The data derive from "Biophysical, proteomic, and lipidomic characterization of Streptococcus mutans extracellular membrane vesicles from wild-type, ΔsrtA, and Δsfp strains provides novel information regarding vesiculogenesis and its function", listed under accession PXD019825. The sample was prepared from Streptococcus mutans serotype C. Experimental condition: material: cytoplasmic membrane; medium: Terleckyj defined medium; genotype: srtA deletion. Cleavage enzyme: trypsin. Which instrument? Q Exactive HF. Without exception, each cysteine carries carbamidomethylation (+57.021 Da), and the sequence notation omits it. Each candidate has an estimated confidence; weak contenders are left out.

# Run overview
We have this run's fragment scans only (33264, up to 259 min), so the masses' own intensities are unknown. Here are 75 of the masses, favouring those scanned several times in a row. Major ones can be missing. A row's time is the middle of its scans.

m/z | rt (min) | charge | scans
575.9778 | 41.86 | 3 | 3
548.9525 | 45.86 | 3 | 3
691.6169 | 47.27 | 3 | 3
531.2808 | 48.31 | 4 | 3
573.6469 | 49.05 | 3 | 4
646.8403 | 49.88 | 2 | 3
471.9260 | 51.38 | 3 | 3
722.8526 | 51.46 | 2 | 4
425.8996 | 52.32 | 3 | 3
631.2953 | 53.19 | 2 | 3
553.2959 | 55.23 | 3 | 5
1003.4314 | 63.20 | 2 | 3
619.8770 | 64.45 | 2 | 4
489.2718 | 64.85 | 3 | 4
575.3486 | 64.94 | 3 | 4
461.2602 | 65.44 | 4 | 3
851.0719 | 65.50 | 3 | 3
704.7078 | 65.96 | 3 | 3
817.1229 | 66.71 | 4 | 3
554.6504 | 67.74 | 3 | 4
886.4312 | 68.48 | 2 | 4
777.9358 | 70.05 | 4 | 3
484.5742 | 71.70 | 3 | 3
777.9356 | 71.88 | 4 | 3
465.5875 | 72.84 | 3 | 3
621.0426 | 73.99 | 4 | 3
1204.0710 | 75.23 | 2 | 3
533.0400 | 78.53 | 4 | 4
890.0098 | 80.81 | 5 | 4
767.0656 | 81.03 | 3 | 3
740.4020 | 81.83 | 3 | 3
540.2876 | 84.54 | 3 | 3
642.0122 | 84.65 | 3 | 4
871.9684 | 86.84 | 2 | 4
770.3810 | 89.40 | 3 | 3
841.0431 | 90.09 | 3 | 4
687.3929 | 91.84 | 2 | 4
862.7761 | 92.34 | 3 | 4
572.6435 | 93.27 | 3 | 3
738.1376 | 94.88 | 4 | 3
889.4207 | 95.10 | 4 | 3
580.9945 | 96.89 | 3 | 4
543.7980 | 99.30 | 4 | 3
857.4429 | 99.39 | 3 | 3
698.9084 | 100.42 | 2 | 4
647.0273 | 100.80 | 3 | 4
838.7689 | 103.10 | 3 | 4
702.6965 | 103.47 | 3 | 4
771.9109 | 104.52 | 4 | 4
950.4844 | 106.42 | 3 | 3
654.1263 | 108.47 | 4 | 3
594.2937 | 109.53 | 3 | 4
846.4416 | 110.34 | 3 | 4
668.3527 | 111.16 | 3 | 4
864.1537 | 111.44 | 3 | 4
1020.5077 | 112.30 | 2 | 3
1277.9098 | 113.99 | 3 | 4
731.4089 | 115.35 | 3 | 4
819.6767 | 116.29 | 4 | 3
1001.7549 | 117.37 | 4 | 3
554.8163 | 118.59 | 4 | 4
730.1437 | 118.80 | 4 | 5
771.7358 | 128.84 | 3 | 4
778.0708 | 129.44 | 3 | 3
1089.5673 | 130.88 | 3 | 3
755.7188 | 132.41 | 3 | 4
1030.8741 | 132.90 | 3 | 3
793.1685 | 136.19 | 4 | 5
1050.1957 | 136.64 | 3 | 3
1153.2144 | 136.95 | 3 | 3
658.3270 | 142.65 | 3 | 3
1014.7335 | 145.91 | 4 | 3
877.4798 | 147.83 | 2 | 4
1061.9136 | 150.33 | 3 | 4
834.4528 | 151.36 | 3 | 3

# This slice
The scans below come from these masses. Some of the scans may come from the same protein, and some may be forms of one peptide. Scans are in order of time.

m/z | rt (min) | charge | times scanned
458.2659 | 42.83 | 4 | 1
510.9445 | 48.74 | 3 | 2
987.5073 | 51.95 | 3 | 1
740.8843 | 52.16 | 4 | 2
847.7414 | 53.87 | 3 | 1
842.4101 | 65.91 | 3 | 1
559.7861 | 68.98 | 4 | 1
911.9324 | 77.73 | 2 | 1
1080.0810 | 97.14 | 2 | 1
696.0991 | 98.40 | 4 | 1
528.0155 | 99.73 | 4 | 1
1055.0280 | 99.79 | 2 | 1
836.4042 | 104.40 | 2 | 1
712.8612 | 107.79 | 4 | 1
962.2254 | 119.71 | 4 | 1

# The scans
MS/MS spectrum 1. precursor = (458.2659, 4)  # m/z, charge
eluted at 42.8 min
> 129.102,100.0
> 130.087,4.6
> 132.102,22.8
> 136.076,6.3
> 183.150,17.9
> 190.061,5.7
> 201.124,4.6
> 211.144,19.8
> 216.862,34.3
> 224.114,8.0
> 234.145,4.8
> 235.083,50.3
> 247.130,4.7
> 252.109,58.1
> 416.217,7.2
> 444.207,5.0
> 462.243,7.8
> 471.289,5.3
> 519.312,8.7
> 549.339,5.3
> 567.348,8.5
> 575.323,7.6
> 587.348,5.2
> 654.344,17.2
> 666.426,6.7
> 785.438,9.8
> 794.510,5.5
Putative peptide: NHPLLKDVKPLKAEDL [90%]
Source protein: dTDP-4-keto-L-rhamnose reductase (rmlC, P95779)
Explained peaks:
> 129.102,100.0 [unassigned]
> 130.087,4.6 [unassigned]
> 132.102,22.8 [y1]
> 136.076,6.3 [unassigned]
> 183.150,17.9 [unassigned]
> 190.061,5.7 [unassigned]
> 201.124,4.6 [unassigned]
> 211.144,19.8 [unassigned]
> 216.862,34.3 [unassigned]
> 224.114,8.0 [a2]
> 234.145,4.8 [unassigned]
> 235.083,50.3 [b2-17]
> 247.130,4.7 [y2]
> 252.109,58.1 [b2]
> 416.217,7.2 [unassigned]
> 444.207,5.0 [internal KAED]
> 462.243,7.8 [b4]
> 471.289,5.3 [internal KDVK]
> 519.312,8.7 [unassigned]
> 549.339,5.3 [unassigned]
> 567.348,8.5 [internal PLLKD]
> 575.323,7.6 [b5]
> 587.348,5.2 [unassigned]
> 654.344,17.2 [internal PLKAED]
> 666.426,6.7 [unassigned]
> 785.438,9.8 [y7]
> 794.510,5.5 [unassigned]

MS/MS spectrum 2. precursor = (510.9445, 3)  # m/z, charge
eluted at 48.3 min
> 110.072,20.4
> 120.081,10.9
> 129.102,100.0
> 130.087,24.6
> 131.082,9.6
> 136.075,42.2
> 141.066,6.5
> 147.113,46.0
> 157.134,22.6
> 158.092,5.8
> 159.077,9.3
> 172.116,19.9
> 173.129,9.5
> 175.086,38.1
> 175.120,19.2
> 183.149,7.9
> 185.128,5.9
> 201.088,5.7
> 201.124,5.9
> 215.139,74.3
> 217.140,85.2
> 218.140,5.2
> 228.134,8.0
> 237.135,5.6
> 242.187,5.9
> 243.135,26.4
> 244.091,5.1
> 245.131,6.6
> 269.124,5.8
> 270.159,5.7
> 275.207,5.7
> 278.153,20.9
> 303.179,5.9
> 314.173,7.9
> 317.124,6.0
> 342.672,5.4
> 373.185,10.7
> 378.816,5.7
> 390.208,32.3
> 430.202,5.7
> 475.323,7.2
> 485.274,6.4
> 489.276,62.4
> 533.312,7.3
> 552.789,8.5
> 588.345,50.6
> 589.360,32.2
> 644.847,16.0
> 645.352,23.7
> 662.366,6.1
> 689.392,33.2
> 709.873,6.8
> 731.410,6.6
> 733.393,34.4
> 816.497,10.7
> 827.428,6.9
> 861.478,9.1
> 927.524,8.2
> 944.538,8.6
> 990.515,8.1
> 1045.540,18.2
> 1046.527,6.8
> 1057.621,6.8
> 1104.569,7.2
Putative peptide: LEALNEKAQ(+0.98)ALAMK [98%]
Source protein: Chaperone protein DnaK (dnaK, O06942)
Explained peaks:
> 110.072,20.4 [unassigned]
> 120.081,10.9 [unassigned]
> 129.102,100.0 [y1-18]
> 130.087,24.6 [y1-17]
> 131.082,9.6 [unassigned]
> 136.075,42.2 [unassigned]
> 141.066,6.5 [unassigned]
> 147.113,46.0 [y1]
> 157.134,22.6 [unassigned]
> 158.092,5.8 [unassigned]
> 159.077,9.3 [unassigned]
> 172.116,19.9 [unassigned]
> 173.129,9.5 [unassigned]
> 175.086,38.1 [unassigned]
> 175.120,19.2 [unassigned]
> 183.149,7.9 [unassigned]
> 185.128,5.9 [unassigned]
> 201.088,5.7 [unassigned]
> 201.124,5.9 [unassigned]
> 215.139,74.3 [a2]
> 217.140,85.2 [unassigned]
> 218.140,5.2 [unassigned]
> 228.134,8.0 [unassigned]
> 237.135,5.6 [unassigned]
> 242.187,5.9 [unassigned]
> 243.135,26.4 [b2]
> 244.091,5.1 [unassigned]
> 245.131,6.6 [unassigned]
> 269.124,5.8 [unassigned]
> 270.159,5.7 [unassigned]
> 275.207,5.7 [unassigned]
> 278.153,20.9 [y2]
> 303.179,5.9 [unassigned]
> 314.173,7.9 [b3]
> 317.124,6.0 [unassigned]
> 342.672,5.4 [unassigned]
> 373.185,10.7 [unassigned]
> 378.816,5.7 [unassigned]
> 390.208,32.3 [unassigned]
> 430.202,5.7 [unassigned]
> 475.323,7.2 [unassigned]
> 485.274,6.4 [internal LNEK]
> 489.276,62.4 [unassigned]
> 533.312,7.3 [y5]
> 552.789,8.5 [y10^2]
> 588.345,50.6 [unassigned]
> 589.360,32.2 [unassigned]
> 644.847,16.0 [y12^2]
> 645.352,23.7 [y12^2 isotope]
> 662.366,6.1 [y6]
> 689.392,33.2 [unassigned]
> 709.873,6.8 [unassigned]
> 731.410,6.6 [unassigned]
> 733.393,34.4 [y7]
> 816.497,10.7 [unassigned]
> 827.428,6.9 [unassigned]
> 861.478,9.1 [y8]
> 927.524,8.2 [unassigned]
> 944.538,8.6 [unassigned]
> 990.515,8.1 [y9]
> 1045.540,18.2 [unassigned]
> 1046.527,6.8 [unassigned]
> 1057.621,6.8 [unassigned]
> 1104.569,7.2 [y10]

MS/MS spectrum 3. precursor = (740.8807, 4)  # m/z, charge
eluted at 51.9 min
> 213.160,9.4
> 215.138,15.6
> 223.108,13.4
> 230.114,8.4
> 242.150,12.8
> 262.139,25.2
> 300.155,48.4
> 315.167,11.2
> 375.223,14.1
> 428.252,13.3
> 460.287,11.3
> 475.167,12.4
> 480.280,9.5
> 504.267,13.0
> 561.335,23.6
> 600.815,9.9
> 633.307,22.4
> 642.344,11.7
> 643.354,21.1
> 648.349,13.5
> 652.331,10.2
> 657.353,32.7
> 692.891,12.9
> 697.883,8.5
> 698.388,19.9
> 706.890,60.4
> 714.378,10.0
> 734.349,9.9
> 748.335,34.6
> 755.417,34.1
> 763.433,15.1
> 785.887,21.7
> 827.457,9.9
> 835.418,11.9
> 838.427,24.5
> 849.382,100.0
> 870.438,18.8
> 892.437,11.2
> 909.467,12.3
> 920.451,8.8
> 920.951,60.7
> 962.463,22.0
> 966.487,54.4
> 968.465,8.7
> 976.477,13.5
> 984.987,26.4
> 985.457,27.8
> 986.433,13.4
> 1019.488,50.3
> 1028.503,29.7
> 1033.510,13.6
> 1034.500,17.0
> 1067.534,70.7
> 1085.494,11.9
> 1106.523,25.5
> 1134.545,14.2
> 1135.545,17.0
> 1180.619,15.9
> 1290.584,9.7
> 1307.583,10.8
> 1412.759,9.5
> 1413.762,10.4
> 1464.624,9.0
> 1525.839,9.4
Putative peptide: AKDLGTQKEQTIVIQSNSGLTDEEIDK [99%]
Source protein: Chaperone protein DnaK (dnaK, O06942)
Explained peaks:
> 213.160,9.4 [internal IV]
> 215.138,15.6 [internal TI]
> 223.108,13.4 [unassigned]
> 230.114,8.4 [internal TQ]
> 242.150,12.8 [internal IQ]
> 262.139,25.2 [y2]
> 300.155,48.4 [unassigned]
> 315.167,11.2 [b3]
> 375.223,14.1 [y3]
> 428.252,13.3 [b4]
> 460.287,11.3 [unassigned]
> 475.167,12.4 [internal TDEE]
> 480.280,9.5 [unassigned]
> 504.267,13.0 [y4]
> 561.335,23.6 [unassigned]
> 600.815,9.9 [b11^2]
> 633.307,22.4 [y5]
> 642.344,11.7 [unassigned]
> 643.354,21.1 [unassigned]
> 648.349,13.5 [b12-18^2]
> 652.331,10.2 [unassigned]
> 657.353,32.7 [b12^2]
> 692.891,12.9 [unassigned]
> 697.883,8.5 [b13-18^2]
> 698.388,19.9 [b13-17^2]
> 706.890,60.4 [b13^2]
> 714.378,10.0 [b7]
> 734.349,9.9 [unassigned]
> 748.335,34.6 [y6]
> 755.417,34.1 [unassigned]
> 763.433,15.1 [b14^2]
> 785.887,21.7 [unassigned]
> 827.457,9.9 [b15^2]
> 835.418,11.9 [unassigned]
> 838.427,24.5 [unassigned]
> 849.382,100.0 [y7]
> 870.438,18.8 [unassigned]
> 892.437,11.2 [unassigned]
> 909.467,12.3 [unassigned]
> 920.451,8.8 [unassigned]
> 920.951,60.7 [unassigned]
> 962.463,22.0 [y8]
> 966.487,54.4 [unassigned]
> 968.465,8.7 [unassigned]
> 976.477,13.5 [unassigned]
> 984.987,26.4 [unassigned]
> 985.457,27.8 [unassigned]
> 986.433,13.4 [unassigned]
> 1019.488,50.3 [y9]
> 1028.503,29.7 [unassigned]
> 1033.510,13.6 [unassigned]
> 1034.500,17.0 [unassigned]
> 1067.534,70.7 [unassigned]
> 1085.494,11.9 [unassigned]
> 1106.523,25.5 [y10]
> 1134.545,14.2 [unassigned]
> 1135.545,17.0 [unassigned]
> 1180.619,15.9 [unassigned]
> 1290.584,9.7 [y12-17]
> 1307.583,10.8 [y12]
> 1412.759,9.5 [b13]
> 1413.762,10.4 [b13 isotope]
> 1464.624,9.0 [unassigned]
> 1525.839,9.4 [b14]

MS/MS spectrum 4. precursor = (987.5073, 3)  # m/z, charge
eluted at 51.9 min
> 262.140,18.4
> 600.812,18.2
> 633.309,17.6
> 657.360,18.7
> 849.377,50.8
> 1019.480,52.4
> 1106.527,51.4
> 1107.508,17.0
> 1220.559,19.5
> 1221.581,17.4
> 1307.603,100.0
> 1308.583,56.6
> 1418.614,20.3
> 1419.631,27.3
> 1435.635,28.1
The same neutral mass as scan 3, at another charge and at about the same time. Recurring here: scan 3's b11^2, b12^2, y2, y5, y7, y9, y10 and y12.
Putative peptide: AKDLGTQKEQTIVIQSNSGLTDEEIDK [90%]
Source protein: Chaperone protein DnaK (dnaK, O06942)
Explained peaks:
> 262.140,18.4 [y2]
> 600.812,18.2 [b11^2]
> 633.309,17.6 [y5]
> 657.360,18.7 [b12^2]
> 849.377,50.8 [y7]
> 1019.480,52.4 [y9]
> 1106.527,51.4 [y10]
> 1107.508,17.0 [unassigned]
> 1220.559,19.5 [y11]
> 1221.581,17.4 [unassigned]
> 1307.603,100.0 [y12]
> 1308.583,56.6 [unassigned]
> 1418.614,20.3 [y13-17]
> 1419.631,27.3 [unassigned]
> 1435.635,28.1 [y13]

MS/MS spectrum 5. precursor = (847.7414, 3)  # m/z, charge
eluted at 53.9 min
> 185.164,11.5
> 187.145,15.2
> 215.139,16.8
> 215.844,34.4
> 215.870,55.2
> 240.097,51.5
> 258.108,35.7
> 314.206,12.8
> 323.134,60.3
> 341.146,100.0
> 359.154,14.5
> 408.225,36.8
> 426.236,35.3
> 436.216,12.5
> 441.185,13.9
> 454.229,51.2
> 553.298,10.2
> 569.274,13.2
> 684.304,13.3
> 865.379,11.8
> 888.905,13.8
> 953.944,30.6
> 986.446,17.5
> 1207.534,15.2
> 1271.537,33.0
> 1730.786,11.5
Putative peptide: EQTIVIQSNSGLTDEEIDKM(+15.99)M(+15.99)K [90%]
Source protein: Chaperone protein DnaK (dnaK, O06942)
Explained peaks:
> 185.164,11.5 [unassigned]
> 187.145,15.2 [internal TI-28]
> 215.139,16.8 [internal TI]
> 215.844,34.4 [unassigned]
> 215.870,55.2 [unassigned]
> 240.097,51.5 [b2-18]
> 258.108,35.7 [b2]
> 314.206,12.8 [internal TIV]
> 323.134,60.3 [unassigned]
> 341.146,100.0 [b3-18]
> 359.154,14.5 [b3]
> 408.225,36.8 [unassigned]
> 426.236,35.3 [unassigned]
> 436.216,12.5 [unassigned]
> 441.185,13.9 [y3]
> 454.229,51.2 [b4-18]
> 553.298,10.2 [b5-18]
> 569.274,13.2 [y4]
> 684.304,13.3 [y5]
> 865.379,11.8 [y15^2]
> 888.905,13.8 [unassigned]
> 953.944,30.6 [unassigned]
> 986.446,17.5 [unassigned]
> 1207.534,15.2 [unassigned]
> 1271.537,33.0 [y10]
> 1730.786,11.5 [unassigned]

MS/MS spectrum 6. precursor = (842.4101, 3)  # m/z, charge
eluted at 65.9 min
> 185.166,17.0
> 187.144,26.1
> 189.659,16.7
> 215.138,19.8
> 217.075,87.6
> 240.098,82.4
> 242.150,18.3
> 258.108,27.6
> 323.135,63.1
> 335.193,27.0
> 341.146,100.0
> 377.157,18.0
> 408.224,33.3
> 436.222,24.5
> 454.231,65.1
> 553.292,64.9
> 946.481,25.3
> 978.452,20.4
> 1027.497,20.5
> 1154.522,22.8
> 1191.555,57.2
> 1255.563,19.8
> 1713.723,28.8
Putative peptide: EQTIVIQSNSGLTDEEIDKMM(+15.99)K [35%] or EQTIVIQSNSGLTDEEIDKM(+15.99)MK [25%]
Same sequence; the site is what is uncertain.
Source protein: Chaperone protein DnaK (dnaK, O06942), if the peptide is right
Explained peaks (first sequence):
> 185.166,17.0 [unassigned]
> 187.144,26.1 [unassigned]
> 189.659,16.7 [unassigned]
> 215.138,19.8 [unassigned]
> 217.075,87.6 [unassigned]
> 240.098,82.4 [b2-18]
> 242.150,18.3 [internal IQ]
> 258.108,27.6 [b2]
> 323.135,63.1 [unassigned]
> 335.193,27.0 [unassigned]
> 341.146,100.0 [b3-18]
> 377.157,18.0 [unassigned]
> 408.224,33.3 [unassigned]
> 436.222,24.5 [unassigned]
> 454.231,65.1 [b4-18]
> 553.292,64.9 [y4]
> 946.481,25.3 [unassigned]
> 978.452,20.4 [unassigned]
> 1027.497,20.5 [y18^2]
> 1154.522,22.8 [y9]
> 1191.555,57.2 [unassigned]
> 1255.563,19.8 [y10]
> 1713.723,28.8 [unassigned]

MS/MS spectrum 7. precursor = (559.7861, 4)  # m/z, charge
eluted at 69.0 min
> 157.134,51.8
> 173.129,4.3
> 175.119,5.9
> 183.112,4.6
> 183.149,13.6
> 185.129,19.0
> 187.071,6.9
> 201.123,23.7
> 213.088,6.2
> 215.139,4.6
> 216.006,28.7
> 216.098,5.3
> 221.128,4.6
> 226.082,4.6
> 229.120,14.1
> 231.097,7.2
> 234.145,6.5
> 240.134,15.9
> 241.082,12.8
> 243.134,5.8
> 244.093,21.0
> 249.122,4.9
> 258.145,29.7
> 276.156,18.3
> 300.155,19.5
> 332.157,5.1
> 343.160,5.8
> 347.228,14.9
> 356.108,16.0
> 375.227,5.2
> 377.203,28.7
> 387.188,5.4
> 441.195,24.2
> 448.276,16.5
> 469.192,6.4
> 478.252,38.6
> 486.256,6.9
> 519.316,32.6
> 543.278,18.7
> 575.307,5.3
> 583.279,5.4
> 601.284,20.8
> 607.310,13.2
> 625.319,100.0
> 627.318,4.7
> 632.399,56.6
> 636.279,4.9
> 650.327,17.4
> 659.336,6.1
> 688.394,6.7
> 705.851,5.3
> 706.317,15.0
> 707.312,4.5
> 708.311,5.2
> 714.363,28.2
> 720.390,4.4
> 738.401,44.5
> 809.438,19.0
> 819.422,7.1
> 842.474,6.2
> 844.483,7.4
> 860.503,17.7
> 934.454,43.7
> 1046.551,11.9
Putative peptide: KEEVDLKNEVDQAIFTTEK [90%]
Source protein: Chaperone protein DnaK (dnaK, O06942)
Explained peaks:
> 157.134,51.8 [unassigned]
> 173.129,4.3 [unassigned]
> 175.119,5.9 [unassigned]
> 183.112,4.6 [unassigned]
> 183.149,13.6 [unassigned]
> 185.129,19.0 [unassigned]
> 187.071,6.9 [unassigned]
> 201.123,23.7 [internal EV-28]
> 213.088,6.2 [internal TE-18]
> 215.139,4.6 [unassigned]
> 216.006,28.7 [unassigned]
> 216.098,5.3 [internal NE-28]
> 221.128,4.6 [internal FT-28]
> 226.082,4.6 [internal NE-18]
> 229.120,14.1 [internal EV]
> 231.097,7.2 [internal TE]
> 234.145,6.5 [unassigned]
> 240.134,15.9 [b2-18]
> 241.082,12.8 [unassigned]
> 243.134,5.8 [unassigned]
> 244.093,21.0 [internal NE]
> 249.122,4.9 [internal FT]
> 258.145,29.7 [b2]
> 276.156,18.3 [y2]
> 300.155,19.5 [unassigned]
> 332.157,5.1 [unassigned]
> 343.160,5.8 [internal NEV]
> 347.228,14.9 [unassigned]
> 356.108,16.0 [unassigned]
> 375.227,5.2 [unassigned]
> 377.203,28.7 [y3]
> 387.188,5.4 [b3]
> 441.195,24.2 [unassigned]
> 448.276,16.5 [unassigned]
> 469.192,6.4 [unassigned]
> 478.252,38.6 [y4]
> 486.256,6.9 [b4]
> 519.316,32.6 [unassigned]
> 543.278,18.7 [b9^2]
> 575.307,5.3 [unassigned]
> 583.279,5.4 [b5-18]
> 601.284,20.8 [b5]
> 607.310,13.2 [y5-18]
> 625.319,100.0 [y5]
> 627.318,4.7 [unassigned]
> 632.399,56.6 [unassigned]
> 636.279,4.9 [unassigned]
> 650.327,17.4 [b11^2]
> 659.336,6.1 [unassigned]
> 688.394,6.7 [unassigned]
> 705.851,5.3 [b12-17^2]
> 706.317,15.0 [unassigned]
> 707.312,4.5 [unassigned]
> 708.311,5.2 [unassigned]
> 714.363,28.2 [b6]
> 720.390,4.4 [y6-18]
> 738.401,44.5 [y6]
> 809.438,19.0 [y7]
> 819.422,7.1 [unassigned]
> 842.474,6.2 [unassigned]
> 844.483,7.4 [unassigned]
> 860.503,17.7 [unassigned]
> 934.454,43.7 [unassigned]
> 1046.551,11.9 [unassigned]
Looks chimeric with: ALDMLEAVEK/2 at m/z 559.79, with 185.13 b2, 300.16 b3, 375.23 y3, 575.31 y5, 934.45 y8

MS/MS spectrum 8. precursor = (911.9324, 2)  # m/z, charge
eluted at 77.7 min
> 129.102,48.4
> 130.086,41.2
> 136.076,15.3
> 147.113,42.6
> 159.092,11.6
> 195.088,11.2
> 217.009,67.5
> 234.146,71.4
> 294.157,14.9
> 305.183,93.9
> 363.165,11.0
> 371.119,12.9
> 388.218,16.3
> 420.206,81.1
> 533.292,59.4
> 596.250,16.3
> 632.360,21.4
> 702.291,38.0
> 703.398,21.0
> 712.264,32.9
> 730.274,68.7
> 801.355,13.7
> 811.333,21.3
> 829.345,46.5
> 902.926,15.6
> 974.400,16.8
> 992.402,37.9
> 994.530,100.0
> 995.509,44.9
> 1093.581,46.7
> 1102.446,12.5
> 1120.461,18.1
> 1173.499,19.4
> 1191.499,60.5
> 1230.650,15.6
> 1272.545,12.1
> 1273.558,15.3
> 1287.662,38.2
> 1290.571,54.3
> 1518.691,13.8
Putative peptide: EGDSFGHVYQAVIDASK [99%]
Source protein: dTDP-4-keto-L-rhamnose reductase (rmlC, P95779)
Explained peaks:
> 129.102,48.4 [y1-18]
> 130.086,41.2 [y1-17]
> 136.076,15.3 [imm(Y)]
> 147.113,42.6 [y1]
> 159.092,11.6 [unassigned]
> 195.088,11.2 [internal GH]
> 217.009,67.5 [unassigned]
> 234.146,71.4 [y2]
> 294.157,14.9 [internal GHV]
> 305.183,93.9 [y3]
> 363.165,11.0 [internal YQA]
> 371.119,12.9 [b4-18]
> 388.218,16.3 [unassigned]
> 420.206,81.1 [y4]
> 533.292,59.4 [y5]
> 596.250,16.3 [b11^2]
> 632.360,21.4 [y6]
> 702.291,38.0 [unassigned]
> 703.398,21.0 [y7]
> 712.264,32.9 [b7-18]
> 730.274,68.7 [b7]
> 801.355,13.7 [a8]
> 811.333,21.3 [b8-18]
> 829.345,46.5 [b8]
> 902.926,15.6 [precursor-18^2]
> 974.400,16.8 [b9-18]
> 992.402,37.9 [b9]
> 994.530,100.0 [y9]
> 995.509,44.9 [unassigned]
> 1093.581,46.7 [y10]
> 1102.446,12.5 [b10-18]
> 1120.461,18.1 [b10]
> 1173.499,19.4 [b11-18]
> 1191.499,60.5 [b11]
> 1230.650,15.6 [y11]
> 1272.545,12.1 [b12-18]
> 1273.558,15.3 [b12-17]
> 1287.662,38.2 [y12]
> 1290.571,54.3 [b12]
> 1518.691,13.8 [b14]

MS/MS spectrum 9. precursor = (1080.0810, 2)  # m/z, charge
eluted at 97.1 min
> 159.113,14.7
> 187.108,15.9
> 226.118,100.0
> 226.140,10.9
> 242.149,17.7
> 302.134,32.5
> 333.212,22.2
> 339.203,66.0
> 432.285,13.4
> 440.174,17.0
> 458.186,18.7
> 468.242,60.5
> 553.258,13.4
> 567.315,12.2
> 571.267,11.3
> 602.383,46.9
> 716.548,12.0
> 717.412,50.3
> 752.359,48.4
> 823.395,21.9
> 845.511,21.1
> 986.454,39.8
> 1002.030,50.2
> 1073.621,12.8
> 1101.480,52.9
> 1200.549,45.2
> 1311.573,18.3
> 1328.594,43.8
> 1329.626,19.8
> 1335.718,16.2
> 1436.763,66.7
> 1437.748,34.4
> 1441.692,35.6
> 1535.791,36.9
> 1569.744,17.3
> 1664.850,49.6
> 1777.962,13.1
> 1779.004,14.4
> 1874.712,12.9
Putative peptide: GVPQIEVTFDIDKN(+0.98)GIVSVK [99%]
Source protein: Chaperone protein DnaK (dnaK, O06942)
Explained peaks:
> 159.113,14.7 [unassigned]
> 187.108,15.9 [unassigned]
> 226.118,100.0 [unassigned]
> 226.140,10.9 [unassigned]
> 242.149,17.7 [unassigned]
> 302.134,32.5 [unassigned]
> 333.212,22.2 [y3]
> 339.203,66.0 [internal PQI]
> 432.285,13.4 [y4]
> 440.174,17.0 [unassigned]
> 458.186,18.7 [unassigned]
> 468.242,60.5 [internal PQIE]
> 553.258,13.4 [unassigned]
> 567.315,12.2 [internal PQIEV]
> 571.267,11.3 [unassigned]
> 602.383,46.9 [y6]
> 716.548,12.0 [unassigned]
> 717.412,50.3 [y7]
> 752.359,48.4 [unassigned]
> 823.395,21.9 [unassigned]
> 845.511,21.1 [y8]
> 986.454,39.8 [unassigned]
> 1002.030,50.2 [y18^2]
> 1073.621,12.8 [y10]
> 1101.480,52.9 [unassigned]
> 1200.549,45.2 [unassigned]
> 1311.573,18.3 [unassigned]
> 1328.594,43.8 [unassigned]
> 1329.626,19.8 [unassigned]
> 1335.718,16.2 [y12]
> 1436.763,66.7 [y13]
> 1437.748,34.4 [unassigned]
> 1441.692,35.6 [unassigned]
> 1535.791,36.9 [unassigned]
> 1569.744,17.3 [unassigned]
> 1664.850,49.6 [y15]
> 1777.962,13.1 [y16]
> 1779.004,14.4 [unassigned]
> 1874.712,12.9 [unassigned]

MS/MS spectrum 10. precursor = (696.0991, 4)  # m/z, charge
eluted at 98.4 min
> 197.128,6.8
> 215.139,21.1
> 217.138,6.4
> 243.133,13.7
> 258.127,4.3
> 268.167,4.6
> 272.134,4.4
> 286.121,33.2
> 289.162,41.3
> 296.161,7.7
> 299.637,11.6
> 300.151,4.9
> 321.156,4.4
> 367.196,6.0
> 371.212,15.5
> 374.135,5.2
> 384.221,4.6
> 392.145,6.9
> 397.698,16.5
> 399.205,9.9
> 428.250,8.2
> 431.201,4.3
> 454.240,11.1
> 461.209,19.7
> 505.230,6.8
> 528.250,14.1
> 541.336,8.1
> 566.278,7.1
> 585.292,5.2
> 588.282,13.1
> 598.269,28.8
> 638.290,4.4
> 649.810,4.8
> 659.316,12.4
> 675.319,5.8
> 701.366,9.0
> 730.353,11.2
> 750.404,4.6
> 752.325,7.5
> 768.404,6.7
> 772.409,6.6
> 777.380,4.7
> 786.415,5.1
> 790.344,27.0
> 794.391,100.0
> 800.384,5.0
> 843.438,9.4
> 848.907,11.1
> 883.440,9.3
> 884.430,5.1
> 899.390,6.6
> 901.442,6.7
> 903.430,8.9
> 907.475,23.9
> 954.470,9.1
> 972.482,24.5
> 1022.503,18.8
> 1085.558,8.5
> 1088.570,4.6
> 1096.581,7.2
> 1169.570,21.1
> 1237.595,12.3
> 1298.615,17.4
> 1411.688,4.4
Putative peptide: ELAACKIDAIPGMIEFDIPVHGDNR [99%]
Source protein: dTDP-4-keto-L-rhamnose reductase (rmlC, P95779)
Explained peaks:
> 197.128,6.8 [internal PV]
> 215.139,21.1 [a2]
> 217.138,6.4 [unassigned]
> 243.133,13.7 [b2]
> 258.127,4.3 [unassigned]
> 268.167,4.6 [internal IPG]
> 272.134,4.4 [y2-17]
> 286.121,33.2 [internal PGM]
> 289.162,41.3 [y2]
> 296.161,7.7 [b3-18]
> 299.637,11.6 [y5^2]
> 300.151,4.9 [unassigned]
> 321.156,4.4 [unassigned]
> 367.196,6.0 [b4-18]
> 371.212,15.5 [unassigned]
> 374.135,5.2 [internal EFD-18]
> 384.221,4.6 [unassigned]
> 392.145,6.9 [internal EFD]
> 397.698,16.5 [y7^2]
> 399.205,9.9 [internal IPGM]
> 428.250,8.2 [internal KIDA]
> 431.201,4.3 [unassigned]
> 454.240,11.1 [y8^2]
> 461.209,19.7 [y4]
> 505.230,6.8 [internal IEFD]
> 528.250,14.1 [internal PGMIE]
> 541.336,8.1 [unassigned]
> 566.278,7.1 [y15^3]
> 585.292,5.2 [y10^2]
> 588.282,13.1 [unassigned]
> 598.269,28.8 [y5]
> 638.290,4.4 [unassigned]
> 649.810,4.8 [y11^2]
> 659.316,12.4 [unassigned]
> 675.319,5.8 [internal PGMIEF]
> 701.366,9.0 [unassigned]
> 730.353,11.2 [unassigned]
> 750.404,4.6 [unassigned]
> 752.325,7.5 [unassigned]
> 768.404,6.7 [b7-18]
> 772.409,6.6 [unassigned]
> 777.380,4.7 [unassigned]
> 786.415,5.1 [b7]
> 790.344,27.0 [unassigned]
> 794.391,100.0 [y7]
> 800.384,5.0 [y14^2]
> 843.438,9.4 [unassigned]
> 848.907,11.1 [y15^2]
> 883.440,9.3 [b8-18]
> 884.430,5.1 [unassigned]
> 899.390,6.6 [unassigned]
> 901.442,6.7 [b8]
> 903.430,8.9 [unassigned]
> 907.475,23.9 [y8]
> 954.470,9.1 [b9-18]
> 972.482,24.5 [b9]
> 1022.503,18.8 [y9]
> 1085.558,8.5 [b10]
> 1088.570,4.6 [unassigned]
> 1096.581,7.2 [unassigned]
> 1169.570,21.1 [y10]
> 1237.595,12.3 [unassigned]
> 1298.615,17.4 [y11]
> 1411.688,4.4 [y12]

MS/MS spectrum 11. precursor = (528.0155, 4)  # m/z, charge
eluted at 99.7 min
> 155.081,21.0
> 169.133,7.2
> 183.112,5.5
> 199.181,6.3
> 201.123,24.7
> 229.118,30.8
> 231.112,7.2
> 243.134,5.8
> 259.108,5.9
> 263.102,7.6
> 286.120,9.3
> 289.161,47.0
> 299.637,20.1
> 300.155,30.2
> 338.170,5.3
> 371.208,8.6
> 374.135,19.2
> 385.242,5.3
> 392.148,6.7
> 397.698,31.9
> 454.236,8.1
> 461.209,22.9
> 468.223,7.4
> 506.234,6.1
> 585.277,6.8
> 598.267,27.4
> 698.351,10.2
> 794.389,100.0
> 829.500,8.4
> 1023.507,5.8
Against scan 10, this peptide measures about 672.33 Da lighter. Shared peaks include scan 10's y2, y4, y5, y5^2, y7, y7^2 and y8^2. Shifted by that mass: that scan's b9 to 300.16 (b3 here).
Putative peptide: IDAIPGMIEFDIPVHGDNR [90%]
Source protein: dTDP-4-keto-L-rhamnose reductase (rmlC, P95779)
Explained peaks:
> 155.081,21.0 [internal PG]
> 169.133,7.2 [unassigned]
> 183.112,5.5 [unassigned]
> 199.181,6.3 [unassigned]
> 201.123,24.7 [a2]
> 229.118,30.8 [b2]
> 231.112,7.2 [unassigned]
> 243.134,5.8 [internal IE]
> 259.108,5.9 [unassigned]
> 263.102,7.6 [internal FD]
> 286.120,9.3 [internal PGM]
> 289.161,47.0 [y2]
> 299.637,20.1 [y5^2]
> 300.155,30.2 [b3]
> 338.170,5.3 [unassigned]
> 371.208,8.6 [unassigned]
> 374.135,19.2 [unassigned]
> 385.242,5.3 [unassigned]
> 392.148,6.7 [unassigned]
> 397.698,31.9 [y7^2]
> 454.236,8.1 [y8^2]
> 461.209,22.9 [y4]
> 468.223,7.4 [unassigned]
> 506.234,6.1 [internal PVHGD]
> 585.277,6.8 [unassigned]
> 598.267,27.4 [y5]
> 698.351,10.2 [b7]
> 794.389,100.0 [y7]
> 829.500,8.4 [unassigned]
> 1023.507,5.8 [unassigned]

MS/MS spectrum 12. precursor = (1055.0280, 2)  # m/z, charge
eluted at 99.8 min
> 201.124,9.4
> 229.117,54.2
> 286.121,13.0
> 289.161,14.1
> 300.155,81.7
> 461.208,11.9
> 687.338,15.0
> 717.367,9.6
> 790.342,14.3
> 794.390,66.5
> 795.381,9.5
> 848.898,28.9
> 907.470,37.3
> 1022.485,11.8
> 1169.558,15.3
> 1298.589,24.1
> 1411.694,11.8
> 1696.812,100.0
The same neutral mass as scan 11, at another charge and at about the same time. Shared peaks include that scan's b2, b3, y2, y4 and y7.
Putative peptide: IDAIPGMIEFDIPVHGDNR [99%]
Source protein: dTDP-4-keto-L-rhamnose reductase (rmlC, P95779)
Explained peaks:
> 201.124,9.4 [a2]
> 229.117,54.2 [b2]
> 286.121,13.0 [internal PGM]
> 289.161,14.1 [y2]
> 300.155,81.7 [b3]
> 461.208,11.9 [y4]
> 687.338,15.0 [unassigned]
> 717.367,9.6 [unassigned]
> 790.342,14.3 [unassigned]
> 794.390,66.5 [y7]
> 795.381,9.5 [unassigned]
> 848.898,28.9 [y15^2]
> 907.470,37.3 [y8]
> 1022.485,11.8 [y9]
> 1169.558,15.3 [y10]
> 1298.589,24.1 [y11]
> 1411.694,11.8 [y12]
> 1696.812,100.0 [y15]

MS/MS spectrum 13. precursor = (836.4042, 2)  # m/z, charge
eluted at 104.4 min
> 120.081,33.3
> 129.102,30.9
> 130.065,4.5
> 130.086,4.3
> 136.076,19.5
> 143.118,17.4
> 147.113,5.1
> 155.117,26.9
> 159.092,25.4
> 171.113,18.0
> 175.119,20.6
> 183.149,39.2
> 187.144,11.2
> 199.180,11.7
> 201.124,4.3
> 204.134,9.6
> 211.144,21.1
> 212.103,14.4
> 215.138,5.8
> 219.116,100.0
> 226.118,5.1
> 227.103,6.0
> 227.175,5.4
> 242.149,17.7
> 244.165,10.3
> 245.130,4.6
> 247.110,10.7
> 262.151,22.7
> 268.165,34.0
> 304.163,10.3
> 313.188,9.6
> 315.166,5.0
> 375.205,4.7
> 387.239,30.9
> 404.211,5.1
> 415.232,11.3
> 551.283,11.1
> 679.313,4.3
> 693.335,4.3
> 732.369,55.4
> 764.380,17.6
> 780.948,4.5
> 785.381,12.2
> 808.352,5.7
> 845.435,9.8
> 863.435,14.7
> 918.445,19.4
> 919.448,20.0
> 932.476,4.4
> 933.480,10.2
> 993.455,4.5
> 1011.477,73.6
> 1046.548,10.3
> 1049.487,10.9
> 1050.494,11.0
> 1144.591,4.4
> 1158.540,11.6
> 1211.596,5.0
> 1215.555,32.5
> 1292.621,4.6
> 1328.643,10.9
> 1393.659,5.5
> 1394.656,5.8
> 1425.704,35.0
Putative peptide: M(+15.99)VPLGFPESFFAEGK [99%]
Source protein: dTDP-4-keto-L-rhamnose reductase (rmlC, P95779)
Explained peaks:
> 120.081,33.3 [imm(F)]
> 129.102,30.9 [y1-18]
> 130.065,4.5 [unassigned]
> 130.086,4.3 [y1-17]
> 136.076,19.5 [unassigned]
> 143.118,17.4 [unassigned]
> 147.113,5.1 [y1]
> 155.117,26.9 [unassigned]
> 159.092,25.4 [unassigned]
> 171.113,18.0 [unassigned]
> 175.119,20.6 [unassigned]
> 183.149,39.2 [unassigned]
> 187.144,11.2 [unassigned]
> 199.180,11.7 [unassigned]
> 201.124,4.3 [unassigned]
> 204.134,9.6 [y2]
> 211.144,21.1 [unassigned]
> 212.103,14.4 [unassigned]
> 215.138,5.8 [unassigned]
> 219.116,100.0 [a2]
> 226.118,5.1 [unassigned]
> 227.103,6.0 [unassigned]
> 227.175,5.4 [unassigned]
> 242.149,17.7 [unassigned]
> 244.165,10.3 [unassigned]
> 245.130,4.6 [unassigned]
> 247.110,10.7 [b2]
> 262.151,22.7 [unassigned]
> 268.165,34.0 [internal PLG]
> 304.163,10.3 [unassigned]
> 313.188,9.6 [unassigned]
> 315.166,5.0 [y3-18]
> 375.205,4.7 [unassigned]
> 387.239,30.9 [unassigned]
> 404.211,5.1 [y4]
> 415.232,11.3 [internal PLGF]
> 551.283,11.1 [y5]
> 679.313,4.3 [unassigned]
> 693.335,4.3 [unassigned]
> 732.369,55.4 [unassigned]
> 764.380,17.6 [unassigned]
> 780.948,4.5 [unassigned]
> 785.381,12.2 [y7]
> 808.352,5.7 [unassigned]
> 845.435,9.8 [unassigned]
> 863.435,14.7 [unassigned]
> 918.445,19.4 [unassigned]
> 919.448,20.0 [unassigned]
> 932.476,4.4 [unassigned]
> 933.480,10.2 [unassigned]
> 993.455,4.5 [y9-18]
> 1011.477,73.6 [y9]
> 1046.548,10.3 [unassigned]
> 1049.487,10.9 [unassigned]
> 1050.494,11.0 [unassigned]
> 1144.591,4.4 [unassigned]
> 1158.540,11.6 [y10]
> 1211.596,5.0 [unassigned]
> 1215.555,32.5 [y11]
> 1292.621,4.6 [unassigned]
> 1328.643,10.9 [y12]
> 1393.659,5.5 [unassigned]
> 1394.656,5.8 [unassigned]
> 1425.704,35.0 [y13]
Looks chimeric with: AVAFTPNPSKVTELMWPMTVER/3 at m/z 835.43, with 171.11 b2, 175.12 y1, 242.15 b3, 304.16 y2, 732.37 y6, 918.45 y7, 1049.49 y8

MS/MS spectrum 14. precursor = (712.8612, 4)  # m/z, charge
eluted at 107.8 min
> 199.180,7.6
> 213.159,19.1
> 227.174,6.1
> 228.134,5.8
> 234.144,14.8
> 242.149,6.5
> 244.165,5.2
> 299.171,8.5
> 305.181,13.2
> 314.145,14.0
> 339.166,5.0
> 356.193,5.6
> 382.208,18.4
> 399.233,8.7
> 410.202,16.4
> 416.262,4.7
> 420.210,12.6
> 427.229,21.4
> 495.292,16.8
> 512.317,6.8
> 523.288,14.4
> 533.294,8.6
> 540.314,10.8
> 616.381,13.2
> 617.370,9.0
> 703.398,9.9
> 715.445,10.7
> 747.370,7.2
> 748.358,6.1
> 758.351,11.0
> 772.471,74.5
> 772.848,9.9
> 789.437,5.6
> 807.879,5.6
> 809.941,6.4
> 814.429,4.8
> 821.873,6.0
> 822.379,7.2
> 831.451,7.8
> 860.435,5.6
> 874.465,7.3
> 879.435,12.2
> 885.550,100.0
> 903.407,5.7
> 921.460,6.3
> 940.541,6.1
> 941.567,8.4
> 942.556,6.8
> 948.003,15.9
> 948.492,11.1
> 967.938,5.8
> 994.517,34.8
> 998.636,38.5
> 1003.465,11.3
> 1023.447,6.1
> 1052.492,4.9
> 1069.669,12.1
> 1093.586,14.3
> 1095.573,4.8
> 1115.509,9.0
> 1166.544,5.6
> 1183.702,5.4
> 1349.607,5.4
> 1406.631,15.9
Against scan 8, the neutral mass is about 1025.57 Da heavier. Recurring here: that scan's y2, y3, y4, y5, y7, y9 and y10.
Putative peptide: VLGSWVDLREGDSFGHVYQAVIDASK [90%]
Source protein: dTDP-4-keto-L-rhamnose reductase (rmlC, P95779)
Explained peaks:
> 199.180,7.6 [unassigned]
> 213.159,19.1 [b2]
> 227.174,6.1 [unassigned]
> 228.134,5.8 [unassigned]
> 234.144,14.8 [y2]
> 242.149,6.5 [unassigned]
> 244.165,5.2 [unassigned]
> 299.171,8.5 [internal QAV]
> 305.181,13.2 [y3]
> 314.145,14.0 [unassigned]
> 339.166,5.0 [unassigned]
> 356.193,5.6 [unassigned]
> 382.208,18.4 [unassigned]
> 399.233,8.7 [internal LRE]
> 410.202,16.4 [unassigned]
> 416.262,4.7 [unassigned]
> 420.210,12.6 [y4]
> 427.229,21.4 [unassigned]
> 495.292,16.8 [unassigned]
> 512.317,6.8 [unassigned]
> 523.288,14.4 [unassigned]
> 533.294,8.6 [y5]
> 540.314,10.8 [unassigned]
> 616.381,13.2 [unassigned]
> 617.370,9.0 [unassigned]
> 703.398,9.9 [y7]
> 715.445,10.7 [unassigned]
> 747.370,7.2 [unassigned]
> 748.358,6.1 [unassigned]
> 758.351,11.0 [unassigned]
> 772.471,74.5 [unassigned]
> 772.848,9.9 [unassigned]
> 789.437,5.6 [unassigned]
> 807.879,5.6 [unassigned]
> 809.941,6.4 [unassigned]
> 814.429,4.8 [y8-17]
> 821.873,6.0 [unassigned]
> 822.379,7.2 [unassigned]
> 831.451,7.8 [y8]
> 860.435,5.6 [unassigned]
> 874.465,7.3 [unassigned]
> 879.435,12.2 [y24^3]
> 885.550,100.0 [unassigned]
> 903.407,5.7 [unassigned]
> 921.460,6.3 [unassigned]
> 940.541,6.1 [unassigned]
> 941.567,8.4 [unassigned]
> 942.556,6.8 [unassigned]
> 948.003,15.9 [unassigned]
> 948.492,11.1 [unassigned]
> 967.938,5.8 [unassigned]
> 994.517,34.8 [y9]
> 998.636,38.5 [unassigned]
> 1003.465,11.3 [unassigned]
> 1023.447,6.1 [unassigned]
> 1052.492,4.9 [unassigned]
> 1069.669,12.1 [unassigned]
> 1093.586,14.3 [y10]
> 1095.573,4.8 [unassigned]
> 1115.509,9.0 [unassigned]
> 1166.544,5.6 [unassigned]
> 1183.702,5.4 [unassigned]
> 1349.607,5.4 [unassigned]
> 1406.631,15.9 [unassigned]

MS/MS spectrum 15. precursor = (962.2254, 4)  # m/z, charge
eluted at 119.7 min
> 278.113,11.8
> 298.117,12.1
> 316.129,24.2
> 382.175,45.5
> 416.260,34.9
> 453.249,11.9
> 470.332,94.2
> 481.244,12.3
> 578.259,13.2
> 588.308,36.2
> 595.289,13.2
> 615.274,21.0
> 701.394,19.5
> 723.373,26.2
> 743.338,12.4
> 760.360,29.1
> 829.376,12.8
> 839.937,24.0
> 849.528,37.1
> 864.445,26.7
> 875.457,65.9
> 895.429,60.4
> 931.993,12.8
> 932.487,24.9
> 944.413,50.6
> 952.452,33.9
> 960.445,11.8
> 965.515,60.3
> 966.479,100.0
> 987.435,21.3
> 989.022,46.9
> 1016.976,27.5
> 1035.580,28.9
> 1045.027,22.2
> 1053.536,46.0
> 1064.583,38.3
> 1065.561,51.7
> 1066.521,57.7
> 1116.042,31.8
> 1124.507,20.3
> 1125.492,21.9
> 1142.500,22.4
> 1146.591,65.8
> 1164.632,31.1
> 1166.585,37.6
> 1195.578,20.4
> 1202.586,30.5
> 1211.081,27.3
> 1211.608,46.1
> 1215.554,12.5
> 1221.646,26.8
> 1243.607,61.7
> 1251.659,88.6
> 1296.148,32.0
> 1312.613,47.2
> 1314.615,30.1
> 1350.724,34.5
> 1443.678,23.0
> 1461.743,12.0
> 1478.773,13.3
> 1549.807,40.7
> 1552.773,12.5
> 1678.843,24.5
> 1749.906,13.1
Putative peptide: YAFVNYADPTLGIEWENLAEAQVSEADKNHPLLK [90%]
Source protein: dTDP-4-keto-L-rhamnose reductase (rmlC, P95779)
Explained peaks:
> 278.113,11.8 [internal NY]
> 298.117,12.1 [internal EW-18]
> 316.129,24.2 [internal EW]
> 382.175,45.5 [b3]
> 416.260,34.9 [unassigned]
> 453.249,11.9 [a4]
> 470.332,94.2 [y4]
> 481.244,12.3 [b4]
> 578.259,13.2 [b5-17]
> 588.308,36.2 [unassigned]
> 595.289,13.2 [b5]
> 615.274,21.0 [unassigned]
> 701.394,19.5 [unassigned]
> 723.373,26.2 [unassigned]
> 743.338,12.4 [unassigned]
> 760.360,29.1 [unassigned]
> 829.376,12.8 [b7]
> 839.937,24.0 [y15^2]
> 849.528,37.1 [y7]
> 864.445,26.7 [y23^3]
> 875.457,65.9 [y16^2]
> 895.429,60.4 [unassigned]
> 931.993,12.8 [y17^2]
> 932.487,24.9 [y17^2 isotope]
> 944.413,50.6 [b8]
> 952.452,33.9 [unassigned]
> 960.445,11.8 [unassigned]
> 965.515,60.3 [unassigned]
> 966.479,100.0 [unassigned]
> 987.435,21.3 [unassigned]
> 989.022,46.9 [y18^2]
> 1016.976,27.5 [unassigned]
> 1035.580,28.9 [y9]
> 1045.027,22.2 [y19-17^2]
> 1053.536,46.0 [y19^2]
> 1064.583,38.3 [unassigned]
> 1065.561,51.7 [unassigned]
> 1066.521,57.7 [unassigned]
> 1116.042,31.8 [unassigned]
> 1124.507,20.3 [b10-18]
> 1125.492,21.9 [b10-17]
> 1142.500,22.4 [b10]
> 1146.591,65.8 [y20^2]
> 1164.632,31.1 [y10]
> 1166.585,37.6 [unassigned]
> 1195.578,20.4 [unassigned]
> 1202.586,30.5 [y21-17^2]
> 1211.081,27.3 [y21^2]
> 1211.608,46.1 [unassigned]
> 1215.554,12.5 [unassigned]
> 1221.646,26.8 [unassigned]
> 1243.607,61.7 [unassigned]
> 1251.659,88.6 [y11]
> 1296.148,32.0 [y23^2]
> 1312.613,47.2 [b12]
> 1314.615,30.1 [unassigned]
> 1350.724,34.5 [y12]
> 1443.678,23.0 [unassigned]
> 1461.743,12.0 [y13-17]
> 1478.773,13.3 [y13]
> 1549.807,40.7 [y14]
> 1552.773,12.5 [unassigned]
> 1678.843,24.5 [y15]
> 1749.906,13.1 [y16]
Looks chimeric with: QIENFQPNFDVTETGVVTYIGDGIAR/3 at m/z 961.81, with 416.26 y4, 588.31 y6, 701.39 y7, 760.36 b6

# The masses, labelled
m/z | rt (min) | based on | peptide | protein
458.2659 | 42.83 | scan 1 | NHPLLKDVKPLKAEDL | rmlC
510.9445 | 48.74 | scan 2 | LEALNEKAQ(+0.98)ALAMK | dnaK
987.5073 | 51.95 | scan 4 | AKDLGTQKEQTIVIQSNSGLTDEEIDK | dnaK
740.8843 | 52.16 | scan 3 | AKDLGTQKEQTIVIQSNSGLTDEEIDK | dnaK
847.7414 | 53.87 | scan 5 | EQTIVIQSNSGLTDEEIDKM(+15.99)M(+15.99)K | dnaK
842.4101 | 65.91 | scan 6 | EQTIVIQSNSGLTDEEIDKMM(+15.99)K (only a guess) | dnaK, if the peptide is right
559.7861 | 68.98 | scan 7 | KEEVDLKNEVDQAIFTTEK | dnaK
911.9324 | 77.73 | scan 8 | EGDSFGHVYQAVIDASK | rmlC
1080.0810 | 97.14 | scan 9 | GVPQIEVTFDIDKN(+0.98)GIVSVK | dnaK
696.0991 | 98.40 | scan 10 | ELAACKIDAIPGMIEFDIPVHGDNR | rmlC
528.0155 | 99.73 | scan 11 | IDAIPGMIEFDIPVHGDNR | rmlC
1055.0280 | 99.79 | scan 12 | IDAIPGMIEFDIPVHGDNR | rmlC
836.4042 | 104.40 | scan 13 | M(+15.99)VPLGFPESFFAEGK | rmlC
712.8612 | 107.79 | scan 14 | VLGSWVDLREGDSFGHVYQAVIDASK | rmlC
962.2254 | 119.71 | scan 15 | YAFVNYADPTLGIEWENLAEAQVSEADKNHPLLK | rmlC

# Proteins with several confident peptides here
- Scans 1, 8, 10, 11, 12, 13, 14 and 15: 7 peptides of dTDP-4-keto-L-rhamnose reductase (rmlC, P95779). These scans cover residues 10-34, 46-60, 93-118 and 155-198 of its 198 residues.
- Scans 2, 3, 4, 5, 7 and 9: 5 peptides of Chaperone protein DnaK (dnaK, O06942). These scans cover residues 438-487, 500-518 and 558-571 of its 612 residues. Scan 6 may belong here too.